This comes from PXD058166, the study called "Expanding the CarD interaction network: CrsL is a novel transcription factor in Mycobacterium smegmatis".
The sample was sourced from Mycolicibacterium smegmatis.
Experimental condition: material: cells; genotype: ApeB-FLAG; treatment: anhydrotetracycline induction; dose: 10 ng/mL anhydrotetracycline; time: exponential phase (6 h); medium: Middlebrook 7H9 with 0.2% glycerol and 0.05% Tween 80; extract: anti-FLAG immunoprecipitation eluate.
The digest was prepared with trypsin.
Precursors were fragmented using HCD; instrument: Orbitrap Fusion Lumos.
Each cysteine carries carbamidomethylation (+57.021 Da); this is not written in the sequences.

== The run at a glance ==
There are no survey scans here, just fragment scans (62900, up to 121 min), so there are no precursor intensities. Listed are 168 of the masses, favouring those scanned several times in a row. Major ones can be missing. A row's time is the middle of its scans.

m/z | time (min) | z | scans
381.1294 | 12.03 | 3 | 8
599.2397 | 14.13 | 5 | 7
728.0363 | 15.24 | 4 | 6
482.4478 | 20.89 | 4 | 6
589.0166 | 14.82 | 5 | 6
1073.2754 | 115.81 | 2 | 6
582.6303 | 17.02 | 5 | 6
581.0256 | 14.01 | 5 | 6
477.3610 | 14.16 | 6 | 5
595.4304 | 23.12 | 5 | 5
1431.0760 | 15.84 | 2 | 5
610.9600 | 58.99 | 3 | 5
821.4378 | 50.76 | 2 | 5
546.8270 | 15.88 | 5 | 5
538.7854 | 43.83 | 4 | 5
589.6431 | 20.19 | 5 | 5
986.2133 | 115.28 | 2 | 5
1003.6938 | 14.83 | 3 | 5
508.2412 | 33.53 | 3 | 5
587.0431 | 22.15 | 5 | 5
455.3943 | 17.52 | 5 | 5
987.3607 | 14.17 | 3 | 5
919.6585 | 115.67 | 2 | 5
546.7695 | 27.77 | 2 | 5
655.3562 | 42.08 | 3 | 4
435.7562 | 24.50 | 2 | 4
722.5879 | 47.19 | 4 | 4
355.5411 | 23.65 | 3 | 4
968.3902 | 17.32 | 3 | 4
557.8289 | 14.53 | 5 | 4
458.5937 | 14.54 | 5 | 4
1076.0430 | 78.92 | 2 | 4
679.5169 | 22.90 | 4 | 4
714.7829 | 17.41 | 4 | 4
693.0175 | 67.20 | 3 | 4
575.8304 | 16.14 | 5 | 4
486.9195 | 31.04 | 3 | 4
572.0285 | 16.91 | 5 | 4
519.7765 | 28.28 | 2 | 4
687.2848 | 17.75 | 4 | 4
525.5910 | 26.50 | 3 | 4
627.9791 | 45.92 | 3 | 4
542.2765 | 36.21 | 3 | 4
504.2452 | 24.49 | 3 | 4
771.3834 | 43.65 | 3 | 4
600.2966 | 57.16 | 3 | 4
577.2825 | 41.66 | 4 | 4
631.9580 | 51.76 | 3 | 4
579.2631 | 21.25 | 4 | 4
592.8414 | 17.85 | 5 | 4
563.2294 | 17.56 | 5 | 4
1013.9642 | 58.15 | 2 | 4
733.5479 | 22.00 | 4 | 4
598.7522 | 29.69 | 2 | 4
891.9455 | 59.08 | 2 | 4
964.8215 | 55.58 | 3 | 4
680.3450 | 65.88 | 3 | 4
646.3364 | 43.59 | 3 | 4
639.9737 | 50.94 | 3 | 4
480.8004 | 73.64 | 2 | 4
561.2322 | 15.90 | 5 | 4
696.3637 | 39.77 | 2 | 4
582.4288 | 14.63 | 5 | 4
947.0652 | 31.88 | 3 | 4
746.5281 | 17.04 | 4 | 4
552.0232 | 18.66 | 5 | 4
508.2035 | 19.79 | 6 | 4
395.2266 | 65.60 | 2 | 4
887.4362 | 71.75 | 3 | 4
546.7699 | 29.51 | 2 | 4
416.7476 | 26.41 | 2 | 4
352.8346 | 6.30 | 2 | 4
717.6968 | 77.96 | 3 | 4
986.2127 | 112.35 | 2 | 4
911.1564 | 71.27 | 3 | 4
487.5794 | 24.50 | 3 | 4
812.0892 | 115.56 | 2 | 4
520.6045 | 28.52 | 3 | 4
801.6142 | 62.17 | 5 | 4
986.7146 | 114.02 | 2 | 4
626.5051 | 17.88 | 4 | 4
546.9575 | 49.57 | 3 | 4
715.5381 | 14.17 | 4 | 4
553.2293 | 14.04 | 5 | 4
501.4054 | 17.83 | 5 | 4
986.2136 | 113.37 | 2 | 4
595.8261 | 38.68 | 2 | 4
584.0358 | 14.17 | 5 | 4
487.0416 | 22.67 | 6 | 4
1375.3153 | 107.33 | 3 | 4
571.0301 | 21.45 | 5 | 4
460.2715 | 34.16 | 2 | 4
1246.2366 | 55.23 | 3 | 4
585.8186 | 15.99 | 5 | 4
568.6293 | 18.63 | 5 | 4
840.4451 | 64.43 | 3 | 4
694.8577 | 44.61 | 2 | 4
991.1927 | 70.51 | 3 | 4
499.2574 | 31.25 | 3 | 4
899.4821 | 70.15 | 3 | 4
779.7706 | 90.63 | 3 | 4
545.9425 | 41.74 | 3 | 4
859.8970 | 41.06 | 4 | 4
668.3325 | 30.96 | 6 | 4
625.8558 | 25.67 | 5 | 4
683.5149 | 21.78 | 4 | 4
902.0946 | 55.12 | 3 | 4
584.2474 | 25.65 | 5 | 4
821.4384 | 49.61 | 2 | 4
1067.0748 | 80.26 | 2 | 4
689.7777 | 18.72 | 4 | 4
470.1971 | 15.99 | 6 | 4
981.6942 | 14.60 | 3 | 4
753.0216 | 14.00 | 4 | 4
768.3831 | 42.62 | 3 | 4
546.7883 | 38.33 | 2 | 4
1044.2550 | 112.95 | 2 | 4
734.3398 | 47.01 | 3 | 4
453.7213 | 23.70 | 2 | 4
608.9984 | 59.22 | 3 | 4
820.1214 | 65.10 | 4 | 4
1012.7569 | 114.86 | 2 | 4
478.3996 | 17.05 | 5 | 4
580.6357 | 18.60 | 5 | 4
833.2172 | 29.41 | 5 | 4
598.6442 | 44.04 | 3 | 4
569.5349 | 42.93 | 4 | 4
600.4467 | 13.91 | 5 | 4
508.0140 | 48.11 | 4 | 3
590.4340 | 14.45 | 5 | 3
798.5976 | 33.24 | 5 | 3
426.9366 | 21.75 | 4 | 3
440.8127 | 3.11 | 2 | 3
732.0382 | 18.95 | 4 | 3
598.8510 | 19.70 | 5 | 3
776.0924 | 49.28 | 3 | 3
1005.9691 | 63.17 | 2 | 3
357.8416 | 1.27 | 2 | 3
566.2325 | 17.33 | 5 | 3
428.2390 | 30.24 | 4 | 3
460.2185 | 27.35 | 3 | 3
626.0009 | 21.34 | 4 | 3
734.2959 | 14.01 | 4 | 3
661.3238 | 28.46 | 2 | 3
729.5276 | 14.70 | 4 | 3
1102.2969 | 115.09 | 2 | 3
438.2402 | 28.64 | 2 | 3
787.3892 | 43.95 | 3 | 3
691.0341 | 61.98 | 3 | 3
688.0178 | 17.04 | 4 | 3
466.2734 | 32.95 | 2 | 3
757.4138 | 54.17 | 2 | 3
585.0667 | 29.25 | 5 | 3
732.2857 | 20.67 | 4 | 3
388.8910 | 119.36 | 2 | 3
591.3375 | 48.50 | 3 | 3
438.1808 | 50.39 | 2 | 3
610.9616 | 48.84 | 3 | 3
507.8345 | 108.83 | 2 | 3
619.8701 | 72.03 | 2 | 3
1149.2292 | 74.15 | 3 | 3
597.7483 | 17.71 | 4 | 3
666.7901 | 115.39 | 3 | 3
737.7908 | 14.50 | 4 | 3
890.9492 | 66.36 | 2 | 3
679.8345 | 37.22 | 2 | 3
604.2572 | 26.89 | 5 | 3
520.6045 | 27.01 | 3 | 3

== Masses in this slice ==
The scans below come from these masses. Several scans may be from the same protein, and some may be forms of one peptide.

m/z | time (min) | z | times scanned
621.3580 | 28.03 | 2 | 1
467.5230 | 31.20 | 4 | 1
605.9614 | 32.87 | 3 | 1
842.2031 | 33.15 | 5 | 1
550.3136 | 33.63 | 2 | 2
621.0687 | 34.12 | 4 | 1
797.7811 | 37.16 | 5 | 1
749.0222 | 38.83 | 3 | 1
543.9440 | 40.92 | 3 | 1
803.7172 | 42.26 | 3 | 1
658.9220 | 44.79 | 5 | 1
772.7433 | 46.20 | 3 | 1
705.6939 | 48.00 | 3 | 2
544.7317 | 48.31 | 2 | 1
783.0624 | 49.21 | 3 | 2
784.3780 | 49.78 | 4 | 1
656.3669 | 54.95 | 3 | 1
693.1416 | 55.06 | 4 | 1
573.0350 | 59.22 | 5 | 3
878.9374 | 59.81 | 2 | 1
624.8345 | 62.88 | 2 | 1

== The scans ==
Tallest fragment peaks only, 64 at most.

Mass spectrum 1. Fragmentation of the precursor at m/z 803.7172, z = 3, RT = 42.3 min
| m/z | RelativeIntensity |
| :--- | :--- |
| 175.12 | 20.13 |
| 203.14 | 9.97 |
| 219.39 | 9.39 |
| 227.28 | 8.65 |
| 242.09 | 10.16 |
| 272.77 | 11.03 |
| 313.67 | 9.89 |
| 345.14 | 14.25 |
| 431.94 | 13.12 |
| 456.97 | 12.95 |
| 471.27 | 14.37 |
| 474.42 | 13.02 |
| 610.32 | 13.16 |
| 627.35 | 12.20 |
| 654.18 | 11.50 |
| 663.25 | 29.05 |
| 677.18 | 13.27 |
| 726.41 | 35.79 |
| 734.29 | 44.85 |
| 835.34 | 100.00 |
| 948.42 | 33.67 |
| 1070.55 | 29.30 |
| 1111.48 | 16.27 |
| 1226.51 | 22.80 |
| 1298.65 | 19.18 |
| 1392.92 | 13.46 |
Putative peptide: KVENGVVTDQIDYLTADEEDR (0.99)
From: DNA-directed RNA polymerase subunit beta (rpoB, P60281)
Fragment annotation: 835.34 [y(7)+] | 734.29 [y(6)+] | 726.41 [b(7)+] | 948.42 [y(8)+] | 1070.55 [b(10)+] | 663.25 [y(5)+] | 1226.51 [y(10)+] | 175.12 [y(1)+] | 1298.65 [b(12)+] | 1111.48 [y(9)+] | 345.14 [int. TDQ] | 610.32 [b(6)-NH3+] | 627.35 [b(6)+]

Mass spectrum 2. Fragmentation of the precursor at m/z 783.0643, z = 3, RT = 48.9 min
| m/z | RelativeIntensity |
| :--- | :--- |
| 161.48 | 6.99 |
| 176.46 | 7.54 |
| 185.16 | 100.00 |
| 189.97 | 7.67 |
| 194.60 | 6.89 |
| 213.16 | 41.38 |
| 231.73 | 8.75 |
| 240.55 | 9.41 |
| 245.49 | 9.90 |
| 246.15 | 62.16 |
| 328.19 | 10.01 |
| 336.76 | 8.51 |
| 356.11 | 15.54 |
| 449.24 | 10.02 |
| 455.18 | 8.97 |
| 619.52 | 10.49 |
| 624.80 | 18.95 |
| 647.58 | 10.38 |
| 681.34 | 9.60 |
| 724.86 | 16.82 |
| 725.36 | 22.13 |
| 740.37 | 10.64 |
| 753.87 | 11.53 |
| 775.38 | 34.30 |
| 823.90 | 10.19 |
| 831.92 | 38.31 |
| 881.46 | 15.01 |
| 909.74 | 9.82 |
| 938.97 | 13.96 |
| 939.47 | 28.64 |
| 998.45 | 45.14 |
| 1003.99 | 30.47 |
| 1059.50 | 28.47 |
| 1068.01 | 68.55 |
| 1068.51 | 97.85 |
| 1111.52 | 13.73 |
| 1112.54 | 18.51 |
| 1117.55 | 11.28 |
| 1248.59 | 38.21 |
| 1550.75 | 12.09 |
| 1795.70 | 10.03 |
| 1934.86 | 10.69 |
Putative peptide: LVEEDVLTSIHIEEHEIDAR (0.99)
From: DNA-directed RNA polymerase subunit beta (rpoB, P60281)
Fragment annotation: 185.16 [a(2)+] | 1068.51 [y(18)++ iso1] | 1068.01 [y(18)++] | 246.15 [y(2)+] | 998.45 [y(8)+] | 213.16 [b(2)+] | 831.92 [y(14)++] | 1248.59 [y(10)+] | 775.38 [y(13)++] | 939.47 [y(16)++ iso1] | 1059.50 [y(18)-NH3++] | 725.36 [y(12)++ iso1] | 624.80 [y(10)++] | 724.86 [y(12)++] | 881.46 [y(15)++] | 938.97 [y(16)++] | 1117.55 [y(19)++] | 740.37 [y(6)+] | 328.19 [int. DVL] | 681.34 [y(11)++]

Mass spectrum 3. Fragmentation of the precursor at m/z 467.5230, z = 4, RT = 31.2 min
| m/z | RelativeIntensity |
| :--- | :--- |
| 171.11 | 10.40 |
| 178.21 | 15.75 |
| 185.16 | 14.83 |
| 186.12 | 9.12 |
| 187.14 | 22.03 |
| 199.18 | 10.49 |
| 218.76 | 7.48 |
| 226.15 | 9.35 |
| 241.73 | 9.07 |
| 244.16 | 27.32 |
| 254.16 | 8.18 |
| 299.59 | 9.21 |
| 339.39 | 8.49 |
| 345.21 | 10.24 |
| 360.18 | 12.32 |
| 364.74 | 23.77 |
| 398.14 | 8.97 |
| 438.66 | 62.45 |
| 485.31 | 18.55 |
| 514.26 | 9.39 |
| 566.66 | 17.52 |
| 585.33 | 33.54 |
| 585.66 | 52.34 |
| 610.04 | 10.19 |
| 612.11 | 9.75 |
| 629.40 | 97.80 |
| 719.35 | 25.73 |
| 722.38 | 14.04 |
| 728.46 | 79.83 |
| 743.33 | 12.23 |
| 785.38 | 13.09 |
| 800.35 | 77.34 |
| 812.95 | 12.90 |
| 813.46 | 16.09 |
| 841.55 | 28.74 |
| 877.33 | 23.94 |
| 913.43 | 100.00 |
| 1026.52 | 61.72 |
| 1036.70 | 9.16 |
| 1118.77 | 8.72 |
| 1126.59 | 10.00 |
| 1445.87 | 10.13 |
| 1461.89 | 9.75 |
Putative peptide: IGAEVRDGDILVGKVTPK (0.99)
From: DNA-directed RNA polymerase subunit beta (rpoB, P60281)
Fragment annotation: 913.43 [b(9)+] | 629.40 [y(6)+] | 728.46 [y(7)+] | 1026.52 [b(10)+] | 585.66 [y(17)+++ iso1] | 585.33 [y(17)+++] | 841.55 [y(8)+] | 244.16 [y(2)+] | 364.74 [y(7)++] | 813.46 [y(15)++] | 171.11 [b(2)+] | 345.21 [y(3)+] | 226.15 [y(2)-H2O+] | 186.12 [int. GK]

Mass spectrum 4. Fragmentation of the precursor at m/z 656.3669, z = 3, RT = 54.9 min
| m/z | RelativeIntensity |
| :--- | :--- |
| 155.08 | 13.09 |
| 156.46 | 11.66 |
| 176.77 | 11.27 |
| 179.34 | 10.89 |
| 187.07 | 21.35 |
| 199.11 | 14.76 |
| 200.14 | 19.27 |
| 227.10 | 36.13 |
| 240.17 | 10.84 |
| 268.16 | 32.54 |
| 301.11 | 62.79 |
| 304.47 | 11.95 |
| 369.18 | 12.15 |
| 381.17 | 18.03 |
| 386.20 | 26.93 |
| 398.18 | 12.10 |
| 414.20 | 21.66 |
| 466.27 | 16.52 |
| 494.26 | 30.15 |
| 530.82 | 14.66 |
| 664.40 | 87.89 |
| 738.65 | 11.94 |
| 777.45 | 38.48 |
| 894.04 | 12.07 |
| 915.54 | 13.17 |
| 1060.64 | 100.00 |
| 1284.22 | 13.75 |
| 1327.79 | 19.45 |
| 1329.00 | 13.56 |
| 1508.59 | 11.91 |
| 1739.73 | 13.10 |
Putative peptide: GENIPEPGIPESFKVLLK (0.90)
From: DNA-directed RNA polymerase subunit beta (rpoB, P60281)
Fragment annotation: 1060.64 [y(9)+] | 664.40 [y(12)++] | 301.11 [b(3)+] | 777.45 [y(14)++] | 227.10 [int. PE] | 268.16 [int. PGI] | 494.26 [int. PEPGI] | 386.20 [a(4)+] | 414.20 [b(4)+] | 187.07 [b(2)+] | 1327.79 [y(12)+] | 381.17 [int. PEPG] | 199.11 [int. PE-CO] | 530.82 [y(9)++] | 155.08 [int. PG]

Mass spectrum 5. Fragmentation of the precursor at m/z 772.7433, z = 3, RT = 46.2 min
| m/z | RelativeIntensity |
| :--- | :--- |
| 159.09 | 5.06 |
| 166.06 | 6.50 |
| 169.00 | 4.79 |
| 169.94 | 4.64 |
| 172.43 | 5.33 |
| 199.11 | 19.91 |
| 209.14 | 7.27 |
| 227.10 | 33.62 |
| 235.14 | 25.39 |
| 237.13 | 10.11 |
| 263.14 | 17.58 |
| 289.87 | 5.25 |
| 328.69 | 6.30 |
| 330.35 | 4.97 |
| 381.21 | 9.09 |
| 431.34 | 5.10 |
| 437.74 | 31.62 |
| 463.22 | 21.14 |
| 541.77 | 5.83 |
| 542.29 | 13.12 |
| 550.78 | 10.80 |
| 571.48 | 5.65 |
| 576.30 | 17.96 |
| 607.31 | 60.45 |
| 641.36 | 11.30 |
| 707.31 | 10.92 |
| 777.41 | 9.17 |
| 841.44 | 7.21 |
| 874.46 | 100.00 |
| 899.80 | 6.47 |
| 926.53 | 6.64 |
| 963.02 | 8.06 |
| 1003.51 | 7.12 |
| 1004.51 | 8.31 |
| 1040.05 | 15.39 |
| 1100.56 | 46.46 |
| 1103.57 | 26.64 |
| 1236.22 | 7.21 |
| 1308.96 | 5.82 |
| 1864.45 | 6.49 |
Putative peptide: VYEAIVKGENIPEPGIPESFK (0.99)
From: DNA-directed RNA polymerase subunit beta (rpoB, P60281)
Fragment annotation: 874.46 [y(8)+] | 607.31 [y(5)+] | 1100.56 [y(10)+] | 227.10 [int. PE] | 437.74 [y(8)++] | 1103.57 [b(10)+] | 235.14 [a(2)+] | 463.22 [b(4)+] | 199.11 [int. PE-CO] | 576.30 [b(5)+] | 263.14 [b(2)+] | 550.78 [y(10)++] | 777.41 [y(7)+] | 381.21 [y(3)+] | 1004.51 [y(9)+ iso1] | 963.02 [y(18)++] | 1003.51 [y(9)+] | 541.77 [y(10)-H2O++]

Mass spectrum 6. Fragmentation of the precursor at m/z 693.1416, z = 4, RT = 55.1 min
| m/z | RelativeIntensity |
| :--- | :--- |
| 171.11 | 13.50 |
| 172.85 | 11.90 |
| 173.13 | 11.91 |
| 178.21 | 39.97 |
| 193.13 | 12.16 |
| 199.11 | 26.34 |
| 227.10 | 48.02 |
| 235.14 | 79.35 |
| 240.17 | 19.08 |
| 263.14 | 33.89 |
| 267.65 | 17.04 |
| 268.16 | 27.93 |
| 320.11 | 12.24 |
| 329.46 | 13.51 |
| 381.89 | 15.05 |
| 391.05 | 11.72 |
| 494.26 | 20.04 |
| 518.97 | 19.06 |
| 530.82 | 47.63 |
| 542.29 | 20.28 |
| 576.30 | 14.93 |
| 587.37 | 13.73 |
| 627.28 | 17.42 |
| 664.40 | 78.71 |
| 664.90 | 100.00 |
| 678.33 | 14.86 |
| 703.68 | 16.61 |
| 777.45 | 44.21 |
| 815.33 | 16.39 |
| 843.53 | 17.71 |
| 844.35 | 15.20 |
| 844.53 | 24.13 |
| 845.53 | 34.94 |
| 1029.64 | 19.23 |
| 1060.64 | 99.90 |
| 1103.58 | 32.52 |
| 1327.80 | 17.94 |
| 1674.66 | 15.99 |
Compared with scan 5, the neutral mass is about 453.33 Da heavier. Recurring here: scan 5's b(2)+, b(5)+ and b(10)+. Moved by the same mass, divided by the ion's charge: that scan's y(5)+ to 1060.64 (y(9)+ here), y(8)+ to 1327.80 (y(12)+ here), y(8)++ to 664.40 (y(12)++ here), y(10)++ to 777.45 (y(14)++ here).
Putative peptide: VYEAIVKGENIPEPGIPESFKVLLK (0.90)
From: DNA-directed RNA polymerase subunit beta (rpoB, P60281)
Fragment annotation: 664.90 [y(12)++ iso1] | 1060.64 [y(9)+] | 235.14 [a(2)+] | 664.40 [y(12)++] | 227.10 [int. PE] | 530.82 [y(9)++] | 777.45 [y(14)++] | 263.14 [b(2)+] | 1103.58 [b(10)+] | 268.16 [int. PGI] | 199.11 [int. PE-CO] | 494.26 [int. PEPGI] | 1327.80 [y(12)+] | 576.30 [b(5)+] | 587.37 [y(10)++] | 171.11 [int. GI]

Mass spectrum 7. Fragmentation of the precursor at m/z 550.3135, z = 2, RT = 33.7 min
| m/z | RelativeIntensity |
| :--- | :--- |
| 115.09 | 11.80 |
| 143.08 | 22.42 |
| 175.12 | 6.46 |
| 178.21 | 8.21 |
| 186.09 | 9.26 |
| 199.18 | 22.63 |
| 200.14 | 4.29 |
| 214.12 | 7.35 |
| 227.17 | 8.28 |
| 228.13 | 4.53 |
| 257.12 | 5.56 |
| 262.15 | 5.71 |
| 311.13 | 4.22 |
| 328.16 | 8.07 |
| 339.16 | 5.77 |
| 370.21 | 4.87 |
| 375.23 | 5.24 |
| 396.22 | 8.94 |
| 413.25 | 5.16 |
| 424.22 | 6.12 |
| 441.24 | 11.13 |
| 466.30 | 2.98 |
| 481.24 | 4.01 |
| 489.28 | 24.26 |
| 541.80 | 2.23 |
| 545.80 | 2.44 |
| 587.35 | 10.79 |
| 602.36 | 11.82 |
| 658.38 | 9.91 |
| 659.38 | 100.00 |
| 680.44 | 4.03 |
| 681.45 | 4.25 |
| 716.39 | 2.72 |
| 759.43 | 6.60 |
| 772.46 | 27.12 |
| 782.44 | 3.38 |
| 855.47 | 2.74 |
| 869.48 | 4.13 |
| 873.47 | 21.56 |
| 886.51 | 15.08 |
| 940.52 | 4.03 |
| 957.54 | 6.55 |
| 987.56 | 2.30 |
Putative peptide: AAANLGINLSR (0.99)
From: DNA-directed RNA polymerase subunit beta (rpoB, P60281)
Fragment annotation: 659.38 [y(6)+] | 772.46 [y(7)+] | 489.28 [y(4)+] | 143.08 [b(2)+] | 886.51 [y(8)+] | 602.36 [y(5)+] | 115.09 [a(2)+] | 441.24 [b(5)+] | 186.09 [int. AN] | 328.16 [b(4)+] | 214.12 [b(3)+] | 957.54 [y(9)+] | 175.12 [y(1)+] | 424.22 [b(5)-NH3+] | 262.15 [y(2)+] | 257.12 [int. AAN] | 375.23 [y(3)+] | 413.25 [a(5)+] | 370.21 [int. AANL] | 228.13 [int. NL] | 200.14 [int. NL-CO] | 311.13 [b(4)-NH3+] | 869.48 [y(8)-NH3+] | 940.52 [y(9)-NH3+] | 481.24 [b(6)-NH3+] | 541.80 [p-NH3++]

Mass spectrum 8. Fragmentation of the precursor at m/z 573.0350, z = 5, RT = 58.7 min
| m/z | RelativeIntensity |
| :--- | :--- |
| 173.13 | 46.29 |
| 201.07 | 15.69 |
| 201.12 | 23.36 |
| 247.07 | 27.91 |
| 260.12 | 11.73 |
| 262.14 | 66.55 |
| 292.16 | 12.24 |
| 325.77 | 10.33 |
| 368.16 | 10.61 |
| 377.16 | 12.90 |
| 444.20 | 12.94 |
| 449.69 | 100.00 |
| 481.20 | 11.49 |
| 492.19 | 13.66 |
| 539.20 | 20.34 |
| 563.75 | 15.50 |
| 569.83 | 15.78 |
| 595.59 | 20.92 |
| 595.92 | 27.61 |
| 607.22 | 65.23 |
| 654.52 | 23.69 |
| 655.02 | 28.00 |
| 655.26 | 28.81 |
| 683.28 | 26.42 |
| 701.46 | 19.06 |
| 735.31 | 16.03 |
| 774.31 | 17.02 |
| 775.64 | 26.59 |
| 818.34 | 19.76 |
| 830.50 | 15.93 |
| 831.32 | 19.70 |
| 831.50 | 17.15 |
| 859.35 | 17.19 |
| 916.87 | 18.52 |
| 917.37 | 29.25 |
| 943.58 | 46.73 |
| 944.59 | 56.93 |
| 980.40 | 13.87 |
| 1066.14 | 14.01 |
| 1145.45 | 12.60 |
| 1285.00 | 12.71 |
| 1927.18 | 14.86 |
Putative peptide: no confident match

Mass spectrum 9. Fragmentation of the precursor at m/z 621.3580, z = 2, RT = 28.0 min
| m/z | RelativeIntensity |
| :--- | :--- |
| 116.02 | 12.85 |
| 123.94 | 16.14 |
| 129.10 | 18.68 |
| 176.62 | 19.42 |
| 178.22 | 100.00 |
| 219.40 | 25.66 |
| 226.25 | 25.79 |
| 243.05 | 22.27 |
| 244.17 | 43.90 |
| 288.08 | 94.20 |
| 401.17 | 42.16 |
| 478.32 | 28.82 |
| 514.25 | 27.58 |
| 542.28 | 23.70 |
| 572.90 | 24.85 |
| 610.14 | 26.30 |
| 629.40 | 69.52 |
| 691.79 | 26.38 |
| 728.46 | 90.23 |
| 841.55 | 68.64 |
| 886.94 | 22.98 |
Relative to scan 3, the neutral mass is about 625.36 Da lighter. Recurring here: scan 3's y(2)+, y(6)+, y(7)+ and y(8)+. Moved by the same mass: that scan's b(10)+ to 401.17 (b(4)+ here).
Putative peptide: DGDILVGKVTPK (0.90)
From: DNA-directed RNA polymerase subunit beta (rpoB, P60281)
Fragment annotation: 288.08 [b(3)+] | 728.46 [y(7)+] | 629.40 [y(6)+] | 841.55 [y(8)+] | 244.17 [y(2)+] | 401.17 [b(4)+] | 514.25 [b(5)+] | 129.10 [y(1)-H2O+]

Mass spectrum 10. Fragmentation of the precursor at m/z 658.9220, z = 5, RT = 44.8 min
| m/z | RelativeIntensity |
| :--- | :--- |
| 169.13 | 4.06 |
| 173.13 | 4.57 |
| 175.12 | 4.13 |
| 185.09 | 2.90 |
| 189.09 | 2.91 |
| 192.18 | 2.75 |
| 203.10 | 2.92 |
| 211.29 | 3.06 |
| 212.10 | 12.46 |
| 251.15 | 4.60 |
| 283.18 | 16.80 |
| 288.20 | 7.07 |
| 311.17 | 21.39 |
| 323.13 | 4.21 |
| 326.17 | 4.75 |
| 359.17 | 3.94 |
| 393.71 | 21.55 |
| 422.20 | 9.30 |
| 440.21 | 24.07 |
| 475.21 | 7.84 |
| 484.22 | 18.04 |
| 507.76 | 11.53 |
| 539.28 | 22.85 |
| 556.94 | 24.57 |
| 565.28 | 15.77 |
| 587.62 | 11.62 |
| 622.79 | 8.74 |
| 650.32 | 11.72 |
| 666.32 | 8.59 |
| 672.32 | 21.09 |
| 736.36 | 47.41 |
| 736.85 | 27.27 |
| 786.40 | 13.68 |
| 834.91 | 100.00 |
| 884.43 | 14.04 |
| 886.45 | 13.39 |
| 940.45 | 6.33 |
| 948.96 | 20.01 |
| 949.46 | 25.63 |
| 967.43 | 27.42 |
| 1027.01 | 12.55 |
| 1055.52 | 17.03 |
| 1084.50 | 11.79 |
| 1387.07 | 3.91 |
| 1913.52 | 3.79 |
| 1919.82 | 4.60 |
Putative peptide: LHEGQTSMTVPGGVEVPVEVDDIDHFGNRR (0.99)
From: DNA-directed RNA polymerase subunit beta (rpoB, P60281)
Fragment annotation: 834.91 [y(14)++] | 736.36 [y(20)+++] | 967.43 [b(9)-H2O+] | 736.85 [y(12)++] | 949.46 [y(16)++ iso1] | 556.94 [y(14)+++] | 440.21 [int. PGGVE] | 539.28 [int. PGGVEV] | 393.71 [y(6)++] | 311.17 [int. VPGG] | 672.32 [y(11)++] | 948.96 [y(16)++] | 484.22 [b(9)-H2O++] | 1055.52 [y(19)++] | 565.28 [b(5)+] | 884.43 [y(15)++] | 1027.01 [y(18)++] | 212.10 [int. PGG] | 1084.50 [b(10)+] | 507.76 [y(8)++] | 622.79 [y(10)++] | 666.32 [b(6)+] | 940.45 [y(16)-NH3++] | 326.17 [int. EVP] | 251.15 [b(2)+] | 175.12 [y(1)+] | 189.09 [int. TS]

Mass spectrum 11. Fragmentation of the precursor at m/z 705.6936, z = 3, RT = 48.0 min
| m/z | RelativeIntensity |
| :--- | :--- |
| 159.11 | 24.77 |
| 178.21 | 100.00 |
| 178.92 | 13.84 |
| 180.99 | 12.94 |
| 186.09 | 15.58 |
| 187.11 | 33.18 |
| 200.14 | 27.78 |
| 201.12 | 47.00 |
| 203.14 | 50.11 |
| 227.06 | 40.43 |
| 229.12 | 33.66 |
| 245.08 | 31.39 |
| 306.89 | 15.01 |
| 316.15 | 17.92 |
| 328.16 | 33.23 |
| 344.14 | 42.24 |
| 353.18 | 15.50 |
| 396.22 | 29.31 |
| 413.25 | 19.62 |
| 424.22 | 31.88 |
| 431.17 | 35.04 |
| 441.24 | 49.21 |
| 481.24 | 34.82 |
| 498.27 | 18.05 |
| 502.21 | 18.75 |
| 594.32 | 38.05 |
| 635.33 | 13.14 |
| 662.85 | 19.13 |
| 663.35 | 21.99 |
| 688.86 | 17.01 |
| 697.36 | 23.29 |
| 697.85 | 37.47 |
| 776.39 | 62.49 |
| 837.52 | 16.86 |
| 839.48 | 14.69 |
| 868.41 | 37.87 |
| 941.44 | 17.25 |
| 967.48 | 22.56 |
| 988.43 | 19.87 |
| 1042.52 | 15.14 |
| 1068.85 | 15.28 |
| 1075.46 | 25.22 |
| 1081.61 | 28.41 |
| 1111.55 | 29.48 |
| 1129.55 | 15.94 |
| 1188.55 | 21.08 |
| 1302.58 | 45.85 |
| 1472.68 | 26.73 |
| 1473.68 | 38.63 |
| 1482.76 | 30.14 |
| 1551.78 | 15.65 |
Putative peptide: AAANLGINLSRNESASVEDLA (0.90)
From: DNA-directed RNA polymerase subunit beta (rpoB, P60281)
Fragment annotation: 776.39 [b(16)-H2O++] | 203.14 [y(2)+] | 441.24 [b(5)+] | 344.14 [int. VED] | 594.32 [b(7)-NH3+] | 697.85 [b(14)-NH3++] | 431.17 [int. SVED] | 481.24 [b(6)-NH3+] | 328.16 [b(4)+] | 424.22 [b(5)-NH3+] | 1482.76 [b(15)+] | 1081.61 [b(11)+] | 697.36 [b(14)-H2O++] | 663.35 [b(13)++ iso1] | 413.25 [a(5)+] | 662.85 [b(13)++] | 498.27 [b(6)+] | 316.15 [int. SVE] | 1551.78 [b(16)-H2O+]

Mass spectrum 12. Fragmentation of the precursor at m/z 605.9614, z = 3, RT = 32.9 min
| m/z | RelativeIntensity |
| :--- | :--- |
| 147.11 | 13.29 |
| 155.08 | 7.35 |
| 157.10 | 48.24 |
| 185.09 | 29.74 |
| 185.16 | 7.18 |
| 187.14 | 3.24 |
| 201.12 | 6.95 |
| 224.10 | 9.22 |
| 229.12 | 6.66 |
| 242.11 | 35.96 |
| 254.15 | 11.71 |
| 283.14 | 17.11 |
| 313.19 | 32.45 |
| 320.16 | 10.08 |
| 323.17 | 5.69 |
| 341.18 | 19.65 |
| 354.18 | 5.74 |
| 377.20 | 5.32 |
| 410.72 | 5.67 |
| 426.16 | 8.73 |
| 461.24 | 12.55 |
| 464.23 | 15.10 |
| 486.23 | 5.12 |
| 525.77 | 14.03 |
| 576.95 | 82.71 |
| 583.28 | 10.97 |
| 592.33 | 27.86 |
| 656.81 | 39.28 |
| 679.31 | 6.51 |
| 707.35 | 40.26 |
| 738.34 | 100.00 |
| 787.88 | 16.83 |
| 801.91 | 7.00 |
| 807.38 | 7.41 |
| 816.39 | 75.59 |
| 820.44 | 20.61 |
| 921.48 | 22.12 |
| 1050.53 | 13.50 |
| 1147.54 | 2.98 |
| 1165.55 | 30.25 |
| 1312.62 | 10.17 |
Putative peptide: SPGVYFDETIDKSTEK (0.99)
From: DNA-directed RNA polymerase subunit beta (rpoB, P60281)
Fragment annotation: 738.34 [y(12)++] | 576.95 [y(15)+++] | 816.39 [y(14)++] | 157.10 [a(2)+] | 707.35 [y(6)+] | 656.81 [y(11)++] | 242.11 [b(3)+] | 313.19 [a(4)+] | 1165.55 [y(10)+] | 185.09 [b(2)+] | 592.33 [y(5)+] | 921.48 [y(8)+] | 820.44 [y(7)+] | 341.18 [b(4)+] | 787.88 [y(13)++] | 464.23 [y(4)+] | 525.77 [y(9)++] | 1050.53 [y(9)+] | 147.11 [y(1)+] | 461.24 [y(8)++] | 254.15 [int. PGV] | 583.28 [y(10)++] | 1312.62 [y(11)+] | 320.16 [int. GVY] | 224.10 [b(3)-H2O+] | 426.16 [int. YFD] | 807.38 [y(14)-H2O++] | 155.08 [int. PG] | 201.12 [int. ID-CO] | 229.12 [int. ID] | 679.31 [int. PGVYFD] | 354.18 [y(6)++] | 323.17 [b(4)-H2O+] | 410.72 [y(7)++] | 377.20 [y(3)+] | 486.23 [b(5)-H2O+] | 1147.54 [y(10)-H2O+]

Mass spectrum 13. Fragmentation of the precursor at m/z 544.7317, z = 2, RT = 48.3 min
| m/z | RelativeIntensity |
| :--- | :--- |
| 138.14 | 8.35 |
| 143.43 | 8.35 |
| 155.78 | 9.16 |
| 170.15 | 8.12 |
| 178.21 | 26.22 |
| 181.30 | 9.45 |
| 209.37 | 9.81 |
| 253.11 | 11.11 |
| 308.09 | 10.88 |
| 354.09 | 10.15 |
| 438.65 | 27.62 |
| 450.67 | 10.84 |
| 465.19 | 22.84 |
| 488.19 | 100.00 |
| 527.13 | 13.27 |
Putative peptide: no peptide assigned

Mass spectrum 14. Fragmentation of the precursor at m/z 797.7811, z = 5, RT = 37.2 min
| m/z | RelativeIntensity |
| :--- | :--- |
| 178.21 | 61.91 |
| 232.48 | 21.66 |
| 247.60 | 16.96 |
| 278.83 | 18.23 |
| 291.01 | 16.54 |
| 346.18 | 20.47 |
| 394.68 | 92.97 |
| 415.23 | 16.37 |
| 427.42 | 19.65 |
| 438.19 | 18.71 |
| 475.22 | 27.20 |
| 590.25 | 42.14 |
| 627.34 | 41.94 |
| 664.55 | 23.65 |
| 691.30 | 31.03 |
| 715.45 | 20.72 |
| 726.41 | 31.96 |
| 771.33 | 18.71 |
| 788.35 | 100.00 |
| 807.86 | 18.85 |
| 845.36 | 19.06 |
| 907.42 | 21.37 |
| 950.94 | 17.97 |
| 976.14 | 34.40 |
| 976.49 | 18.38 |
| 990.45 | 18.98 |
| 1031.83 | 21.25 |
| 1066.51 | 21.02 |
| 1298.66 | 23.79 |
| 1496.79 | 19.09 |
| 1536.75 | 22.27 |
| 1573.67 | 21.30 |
Compared with scan 1, the neutral mass is about 1575.74 Da heavier. Recurring here: that scan's b(6)+, b(7)+ and b(12)+.
Putative peptide: KVENGVVTDQIDYLTADEEDRHVVAQANSPTDENGR (0.90)
From: DNA-directed RNA polymerase subunit beta (rpoB, P60281)
Fragment annotation: 788.35 [y(7)+] | 394.68 [y(7)++] | 590.25 [y(5)+] | 627.34 [b(6)+] | 726.41 [b(7)+] | 691.30 [y(6)+] | 475.22 [y(4)+] | 1298.66 [b(12)+] | 1066.51 [b(29)+++] | 346.18 [y(3)+] | 438.19 [y(8)++] | 771.33 [y(7)-NH3+]

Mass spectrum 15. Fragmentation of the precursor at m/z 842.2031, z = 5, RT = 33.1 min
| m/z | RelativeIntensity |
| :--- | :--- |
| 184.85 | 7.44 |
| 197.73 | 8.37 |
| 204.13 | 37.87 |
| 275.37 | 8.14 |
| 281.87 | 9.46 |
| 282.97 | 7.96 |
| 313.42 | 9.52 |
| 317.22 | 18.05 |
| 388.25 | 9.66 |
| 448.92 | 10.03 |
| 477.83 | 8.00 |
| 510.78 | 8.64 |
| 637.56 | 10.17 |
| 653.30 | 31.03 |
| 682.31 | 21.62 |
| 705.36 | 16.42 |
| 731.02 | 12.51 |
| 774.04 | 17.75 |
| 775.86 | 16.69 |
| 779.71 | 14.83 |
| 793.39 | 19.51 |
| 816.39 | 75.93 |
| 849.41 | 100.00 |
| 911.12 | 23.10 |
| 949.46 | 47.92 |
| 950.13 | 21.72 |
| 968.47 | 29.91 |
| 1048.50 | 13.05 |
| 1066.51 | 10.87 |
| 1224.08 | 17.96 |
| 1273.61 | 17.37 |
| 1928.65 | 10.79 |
Putative peptide: SNHGTCANQRPIVDAGQRVEAGQVIADGPCTQNGEMALGK (0.90)
From: DNA-directed RNA polymerase subunit beta (rpoB, P60281)
Fragment annotation: 849.41 [b(24)+++] | 816.39 [b(23)+++] | 204.13 [y(2)+] | 653.30 [y(12)++] | 317.22 [y(3)+] | 1224.08 [b(23)++] | 1273.61 [b(24)++] | 775.86 [b(14)++] | 705.36 [y(7)+] | 1048.50 [y(10)+] | 731.02 [b(20)+++] | 388.25 [y(4)+]

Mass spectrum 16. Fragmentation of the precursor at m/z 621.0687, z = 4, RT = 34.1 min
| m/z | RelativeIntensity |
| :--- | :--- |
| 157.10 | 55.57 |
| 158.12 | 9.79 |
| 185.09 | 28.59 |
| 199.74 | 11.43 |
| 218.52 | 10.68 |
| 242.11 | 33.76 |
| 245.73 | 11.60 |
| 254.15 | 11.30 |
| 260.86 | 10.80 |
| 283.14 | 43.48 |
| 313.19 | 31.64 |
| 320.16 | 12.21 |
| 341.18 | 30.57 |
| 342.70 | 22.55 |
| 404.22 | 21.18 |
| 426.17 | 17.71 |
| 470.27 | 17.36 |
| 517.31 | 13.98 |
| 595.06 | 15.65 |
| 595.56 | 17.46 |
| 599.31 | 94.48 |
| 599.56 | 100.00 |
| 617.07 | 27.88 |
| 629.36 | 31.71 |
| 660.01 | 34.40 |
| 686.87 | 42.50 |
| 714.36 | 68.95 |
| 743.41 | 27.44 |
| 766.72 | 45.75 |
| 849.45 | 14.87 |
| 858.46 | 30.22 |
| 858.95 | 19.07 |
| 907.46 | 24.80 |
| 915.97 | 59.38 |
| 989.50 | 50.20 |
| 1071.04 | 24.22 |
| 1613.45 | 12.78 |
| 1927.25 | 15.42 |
Compared with scan 12, this peptide measures about 665.38 Da heavier. Recurring here: scan 12's b(2)+, b(3)+ and b(4)+. Moved by the same mass, divided by the ion's charge: that scan's y(6)++ to 686.87 (y(12)++ here), y(7)++ to 743.41 (y(13)++ here), y(9)++ to 858.46 (y(15)++ here), y(10)++ to 915.97 (y(16)++ here), y(11)++ to 989.50 (y(17)++ here).
Putative peptide: SPGVYFDETIDKSTEKTLHSVK (0.99)
From: DNA-directed RNA polymerase subunit beta (rpoB, P60281)
Fragment annotation: 599.56 [y(21)++++ iso1] | 599.31 [y(21)++++] | 714.36 [y(18)+++] | 915.97 [y(16)++] | 157.10 [a(2)+] | 989.50 [y(17)++] | 686.87 [y(12)++] | 660.01 [y(17)+++] | 242.11 [b(3)+] | 629.36 [y(11)++] | 313.19 [a(4)+] | 341.18 [b(4)+] | 858.46 [y(15)++] | 185.09 [b(2)+] | 743.41 [y(13)++] | 907.46 [y(16)-NH3++] | 1071.04 [y(18)++] | 342.70 [y(6)++] | 426.17 [int. YFD] | 470.27 [y(4)+] | 849.45 [y(15)-H2O++] | 320.16 [int. GVY] | 254.15 [int. PGV]

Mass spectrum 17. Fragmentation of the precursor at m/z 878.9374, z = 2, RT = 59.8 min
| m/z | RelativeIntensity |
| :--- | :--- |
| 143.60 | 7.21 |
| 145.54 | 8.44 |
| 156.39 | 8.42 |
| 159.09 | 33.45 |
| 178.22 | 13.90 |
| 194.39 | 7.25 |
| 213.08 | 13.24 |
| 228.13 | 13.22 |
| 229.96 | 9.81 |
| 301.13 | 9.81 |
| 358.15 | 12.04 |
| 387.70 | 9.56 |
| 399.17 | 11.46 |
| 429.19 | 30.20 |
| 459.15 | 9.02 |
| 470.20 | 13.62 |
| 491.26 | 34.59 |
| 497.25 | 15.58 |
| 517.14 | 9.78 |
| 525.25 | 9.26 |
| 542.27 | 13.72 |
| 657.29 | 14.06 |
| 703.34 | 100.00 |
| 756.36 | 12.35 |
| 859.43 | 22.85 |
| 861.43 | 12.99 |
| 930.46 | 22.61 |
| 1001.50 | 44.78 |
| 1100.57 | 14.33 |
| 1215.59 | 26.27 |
Putative peptide: AGWNIDVAAGVPDWASK (0.99)
From: DNA-directed RNA polymerase subunit beta (rpoB, P60281)
Fragment annotation: 703.34 [y(6)+] | 1001.50 [y(10)+] | 491.26 [y(4)+] | 159.09 [immonium W] | 429.19 [b(4)+] | 1215.59 [y(12)+] | 859.43 [y(8)+] | 930.46 [y(9)+] | 1100.57 [y(11)+] | 657.29 [b(6)+] | 542.27 [b(5)+] | 470.20 [int. PDWA] | 213.08 [int. PD] | 228.13 [int. NI] | 756.36 [b(7)+] | 358.15 [int. GWN] | 399.17 [int. PDW] | 301.13 [int. WN] | 525.25 [b(5)-NH3+]

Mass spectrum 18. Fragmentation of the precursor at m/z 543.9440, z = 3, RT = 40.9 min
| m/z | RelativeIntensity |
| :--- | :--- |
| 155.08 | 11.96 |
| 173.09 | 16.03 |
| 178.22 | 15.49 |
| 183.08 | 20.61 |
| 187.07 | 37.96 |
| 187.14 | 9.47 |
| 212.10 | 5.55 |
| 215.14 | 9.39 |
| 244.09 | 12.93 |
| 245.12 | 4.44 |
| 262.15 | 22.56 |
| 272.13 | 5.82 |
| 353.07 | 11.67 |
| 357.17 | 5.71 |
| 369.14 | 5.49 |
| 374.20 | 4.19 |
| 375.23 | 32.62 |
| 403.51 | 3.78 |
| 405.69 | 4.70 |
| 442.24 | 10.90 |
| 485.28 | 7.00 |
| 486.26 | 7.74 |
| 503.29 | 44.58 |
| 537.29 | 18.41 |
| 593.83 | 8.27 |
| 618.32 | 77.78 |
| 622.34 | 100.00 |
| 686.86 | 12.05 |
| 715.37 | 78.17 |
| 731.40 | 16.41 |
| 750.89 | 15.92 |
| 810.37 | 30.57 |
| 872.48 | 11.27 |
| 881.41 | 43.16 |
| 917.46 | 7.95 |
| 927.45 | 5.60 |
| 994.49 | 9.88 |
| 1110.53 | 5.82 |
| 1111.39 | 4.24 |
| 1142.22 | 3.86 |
Putative peptide: EAGEGLRDALDQISR (0.99)
From: Transmembrane protein (MSMEI_3598, I7GA82)
Fragment annotation: 622.34 [y(11)++] | 715.37 [y(13)++] | 618.32 [y(5)+] | 503.29 [y(4)+] | 881.41 [b(9)-H2O+] | 187.07 [int. GE] | 375.23 [y(3)+] | 810.37 [b(8)-H2O+] | 262.15 [y(2)+] | 183.08 [b(2)-H2O+] | 537.29 [y(9)++] | 731.40 [y(6)+] | 173.09 [a(2)+] | 750.89 [y(14)++] | 244.09 [int. DQ] | 686.86 [y(12)++] | 442.24 [int. GLRD] | 994.49 [b(10)-H2O+] | 593.83 [y(10)++] | 917.46 [y(8)+] | 486.26 [y(4)-NH3+] | 485.28 [y(4)-H2O+] | 272.13 [int. RD] | 357.17 [int. LDQ] | 369.14 [b(4)-H2O+] | 405.69 [b(8)-H2O++] | 245.12 [y(2)-NH3+]

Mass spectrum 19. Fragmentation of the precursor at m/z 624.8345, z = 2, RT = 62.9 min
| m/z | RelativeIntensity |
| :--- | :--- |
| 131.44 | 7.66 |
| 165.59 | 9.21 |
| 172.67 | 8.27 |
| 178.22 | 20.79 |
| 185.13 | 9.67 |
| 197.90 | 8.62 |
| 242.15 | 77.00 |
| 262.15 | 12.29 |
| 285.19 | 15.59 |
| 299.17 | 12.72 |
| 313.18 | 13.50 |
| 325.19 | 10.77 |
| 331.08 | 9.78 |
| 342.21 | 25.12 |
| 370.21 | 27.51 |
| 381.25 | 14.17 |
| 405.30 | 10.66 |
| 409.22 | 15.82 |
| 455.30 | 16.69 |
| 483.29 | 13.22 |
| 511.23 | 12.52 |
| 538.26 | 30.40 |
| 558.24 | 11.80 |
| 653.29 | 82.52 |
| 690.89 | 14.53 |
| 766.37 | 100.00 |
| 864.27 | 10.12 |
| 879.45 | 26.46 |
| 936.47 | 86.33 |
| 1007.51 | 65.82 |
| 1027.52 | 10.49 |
Putative peptide: AGLAGLLDEFSR (0.99)
From: Transmembrane protein (MSMEI_3598, I7GA82)
Fragment annotation: 766.37 [y(6)+] | 936.47 [y(8)+] | 653.29 [y(5)+] | 242.15 [b(3)+] | 1007.51 [y(9)+] | 538.26 [y(4)+] | 370.21 [b(5)+] | 879.45 [y(7)+] | 342.21 [a(5)+] | 455.30 [a(6)+] | 409.22 [y(3)+] | 285.19 [a(4)+] | 313.18 [b(4)+] | 483.29 [b(6)+] | 299.17 [int. GLAG] | 262.15 [y(2)+] | 185.13 [int. LA]

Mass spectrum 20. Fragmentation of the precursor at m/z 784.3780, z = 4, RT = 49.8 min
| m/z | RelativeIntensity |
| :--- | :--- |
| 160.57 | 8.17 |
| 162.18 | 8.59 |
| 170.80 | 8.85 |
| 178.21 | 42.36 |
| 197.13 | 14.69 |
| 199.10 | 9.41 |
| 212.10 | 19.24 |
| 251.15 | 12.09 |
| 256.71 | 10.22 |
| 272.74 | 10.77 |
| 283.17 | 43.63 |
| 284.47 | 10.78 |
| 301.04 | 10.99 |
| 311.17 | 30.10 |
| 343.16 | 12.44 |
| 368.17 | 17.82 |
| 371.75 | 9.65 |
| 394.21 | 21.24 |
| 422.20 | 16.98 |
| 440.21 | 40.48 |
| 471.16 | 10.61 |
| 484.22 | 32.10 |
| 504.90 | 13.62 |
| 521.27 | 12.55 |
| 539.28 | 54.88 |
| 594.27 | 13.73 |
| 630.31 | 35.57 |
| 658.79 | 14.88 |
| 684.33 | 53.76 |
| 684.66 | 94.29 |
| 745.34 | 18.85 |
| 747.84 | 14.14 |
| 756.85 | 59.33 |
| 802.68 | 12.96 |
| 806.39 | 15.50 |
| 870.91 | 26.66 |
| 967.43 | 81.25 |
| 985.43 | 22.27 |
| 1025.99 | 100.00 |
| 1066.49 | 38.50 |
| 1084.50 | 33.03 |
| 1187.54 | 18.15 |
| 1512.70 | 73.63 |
Compared with scan 10, this peptide measures about 156.09 Da lighter. The peaks in common include scan 10's b(2)+ and b(10)+. Shifted by that mass, divided by the ion's charge: that scan's y(11)++ to 594.27 (y(10)++ here), y(12)++ to 658.79 (y(11)++ here), y(14)++ to 756.85 (y(13)++ here), y(14)+++ to 504.90 (y(13)+++ here), y(15)++ to 806.39 (y(14)++ here).
Putative peptide: LHEGQTSMTVPGGVEVPVEVDDIDHFGNR (0.90)
From: DNA-directed RNA polymerase subunit beta (rpoB, P60281)
Fragment annotation: 1025.99 [y(19)++] | 684.66 [y(19)+++ iso1] | 967.43 [b(9)-H2O+] | 1512.70 [y(13)+] | 756.85 [y(13)++] | 539.28 [int. PGGVEV] | 684.33 [y(19)+++] | 440.21 [int. PGGVE] | 1066.49 [b(10)-H2O+] | 630.31 [y(5)+] | 1084.50 [b(10)+] | 484.22 [b(9)-H2O++] | 311.17 [int. VPGG] | 870.91 [y(15)++] | 985.43 [b(9)+] | 212.10 [int. PGG] | 745.34 [y(6)+] | 1187.54 [y(10)+] | 368.17 [b(7)-H2O++] | 806.39 [y(14)++] | 658.79 [y(11)++] | 197.13 [int. VP] | 747.84 [y(13)-H2O++] | 594.27 [y(10)++] | 504.90 [y(13)+++] | 343.16 [int. GGVE] | 251.15 [b(2)+]

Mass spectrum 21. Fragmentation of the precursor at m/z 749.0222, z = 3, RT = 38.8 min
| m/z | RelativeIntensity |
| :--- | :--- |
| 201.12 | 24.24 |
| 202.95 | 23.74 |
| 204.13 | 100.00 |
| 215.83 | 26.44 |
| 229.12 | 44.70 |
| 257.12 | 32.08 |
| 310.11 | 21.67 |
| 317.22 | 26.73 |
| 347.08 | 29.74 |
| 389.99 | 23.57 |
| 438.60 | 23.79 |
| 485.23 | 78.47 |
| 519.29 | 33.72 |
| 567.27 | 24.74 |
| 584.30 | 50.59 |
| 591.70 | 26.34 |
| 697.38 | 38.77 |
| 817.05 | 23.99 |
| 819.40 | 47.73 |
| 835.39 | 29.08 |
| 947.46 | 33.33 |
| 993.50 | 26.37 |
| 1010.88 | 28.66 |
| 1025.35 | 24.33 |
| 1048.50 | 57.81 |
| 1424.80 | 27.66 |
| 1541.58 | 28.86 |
Relative to scan 15, this peptide measures about 1961.93 Da lighter. The peaks in common include that scan's y(2)+, y(3)+ and y(10)+.
Putative peptide: VEAGQVIADGPCTQNGEMALGK (0.90)
From: DNA-directed RNA polymerase subunit beta (rpoB, P60281)
Fragment annotation: 204.13 [y(2)+] | 485.23 [b(5)+] | 1048.50 [y(10)+] | 584.30 [b(6)+] | 819.40 [y(8)+] | 229.12 [b(2)+] | 697.38 [b(7)+] | 519.29 [y(5)+] | 947.46 [y(9)+] | 257.12 [int. AGQ] | 317.22 [y(3)+] | 567.27 [b(6)-NH3+] | 201.12 [a(2)+]

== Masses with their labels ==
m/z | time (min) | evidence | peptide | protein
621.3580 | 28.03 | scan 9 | DGDILVGKVTPK | rpoB
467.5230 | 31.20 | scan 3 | IGAEVRDGDILVGKVTPK | rpoB
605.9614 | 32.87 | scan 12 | SPGVYFDETIDKSTEK | rpoB
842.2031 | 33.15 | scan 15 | SNHGTCANQRPIVDAGQRVEAGQVIADGPCTQNGEMALGK | rpoB
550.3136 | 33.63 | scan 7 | AAANLGINLSR | rpoB
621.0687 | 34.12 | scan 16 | SPGVYFDETIDKSTEKTLHSVK | rpoB
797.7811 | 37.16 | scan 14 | KVENGVVTDQIDYLTADEEDRHVVAQANSPTDENGR | rpoB
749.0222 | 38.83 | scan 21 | VEAGQVIADGPCTQNGEMALGK | rpoB
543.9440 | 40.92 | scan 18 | EAGEGLRDALDQISR | Transmembrane protein (I7GA82)
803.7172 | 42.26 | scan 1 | KVENGVVTDQIDYLTADEEDR | rpoB
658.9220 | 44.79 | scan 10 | LHEGQTSMTVPGGVEVPVEVDDIDHFGNRR | rpoB
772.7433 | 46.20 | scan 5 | VYEAIVKGENIPEPGIPESFK | rpoB
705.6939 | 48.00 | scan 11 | AAANLGINLSRNESASVEDLA | rpoB
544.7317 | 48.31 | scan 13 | unknown | -
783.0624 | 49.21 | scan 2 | LVEEDVLTSIHIEEHEIDAR | rpoB
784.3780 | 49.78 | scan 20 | LHEGQTSMTVPGGVEVPVEVDDIDHFGNR | rpoB
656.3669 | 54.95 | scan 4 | GENIPEPGIPESFKVLLK | rpoB
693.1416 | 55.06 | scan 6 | VYEAIVKGENIPEPGIPESFKVLLK | rpoB
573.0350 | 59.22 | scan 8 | unknown | -
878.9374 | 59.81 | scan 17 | AGWNIDVAAGVPDWASK | rpoB
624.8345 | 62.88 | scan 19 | AGLAGLLDEFSR | Transmembrane protein (I7GA82)

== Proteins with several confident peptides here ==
- Scans 1, 2, 3, 4, 5, 6, 7, 9, 10, 11, 12, 14, 15, 16, 17, 20 and 21: 17 peptides of DNA-directed RNA polymerase subunit beta (rpoB, P60281). These scans cover residues 173-194, 339-368, 509-544, 669-708, 732-751, 783-800, 933-949, 1093-1117 and 1149-1169 of its 1169 residues.
- Scans 18 and 19: 2 peptides of Transmembrane protein (MSMEI_3598, I7GA82). These scans cover residues 20-34 and 43-54 of its 143 residues.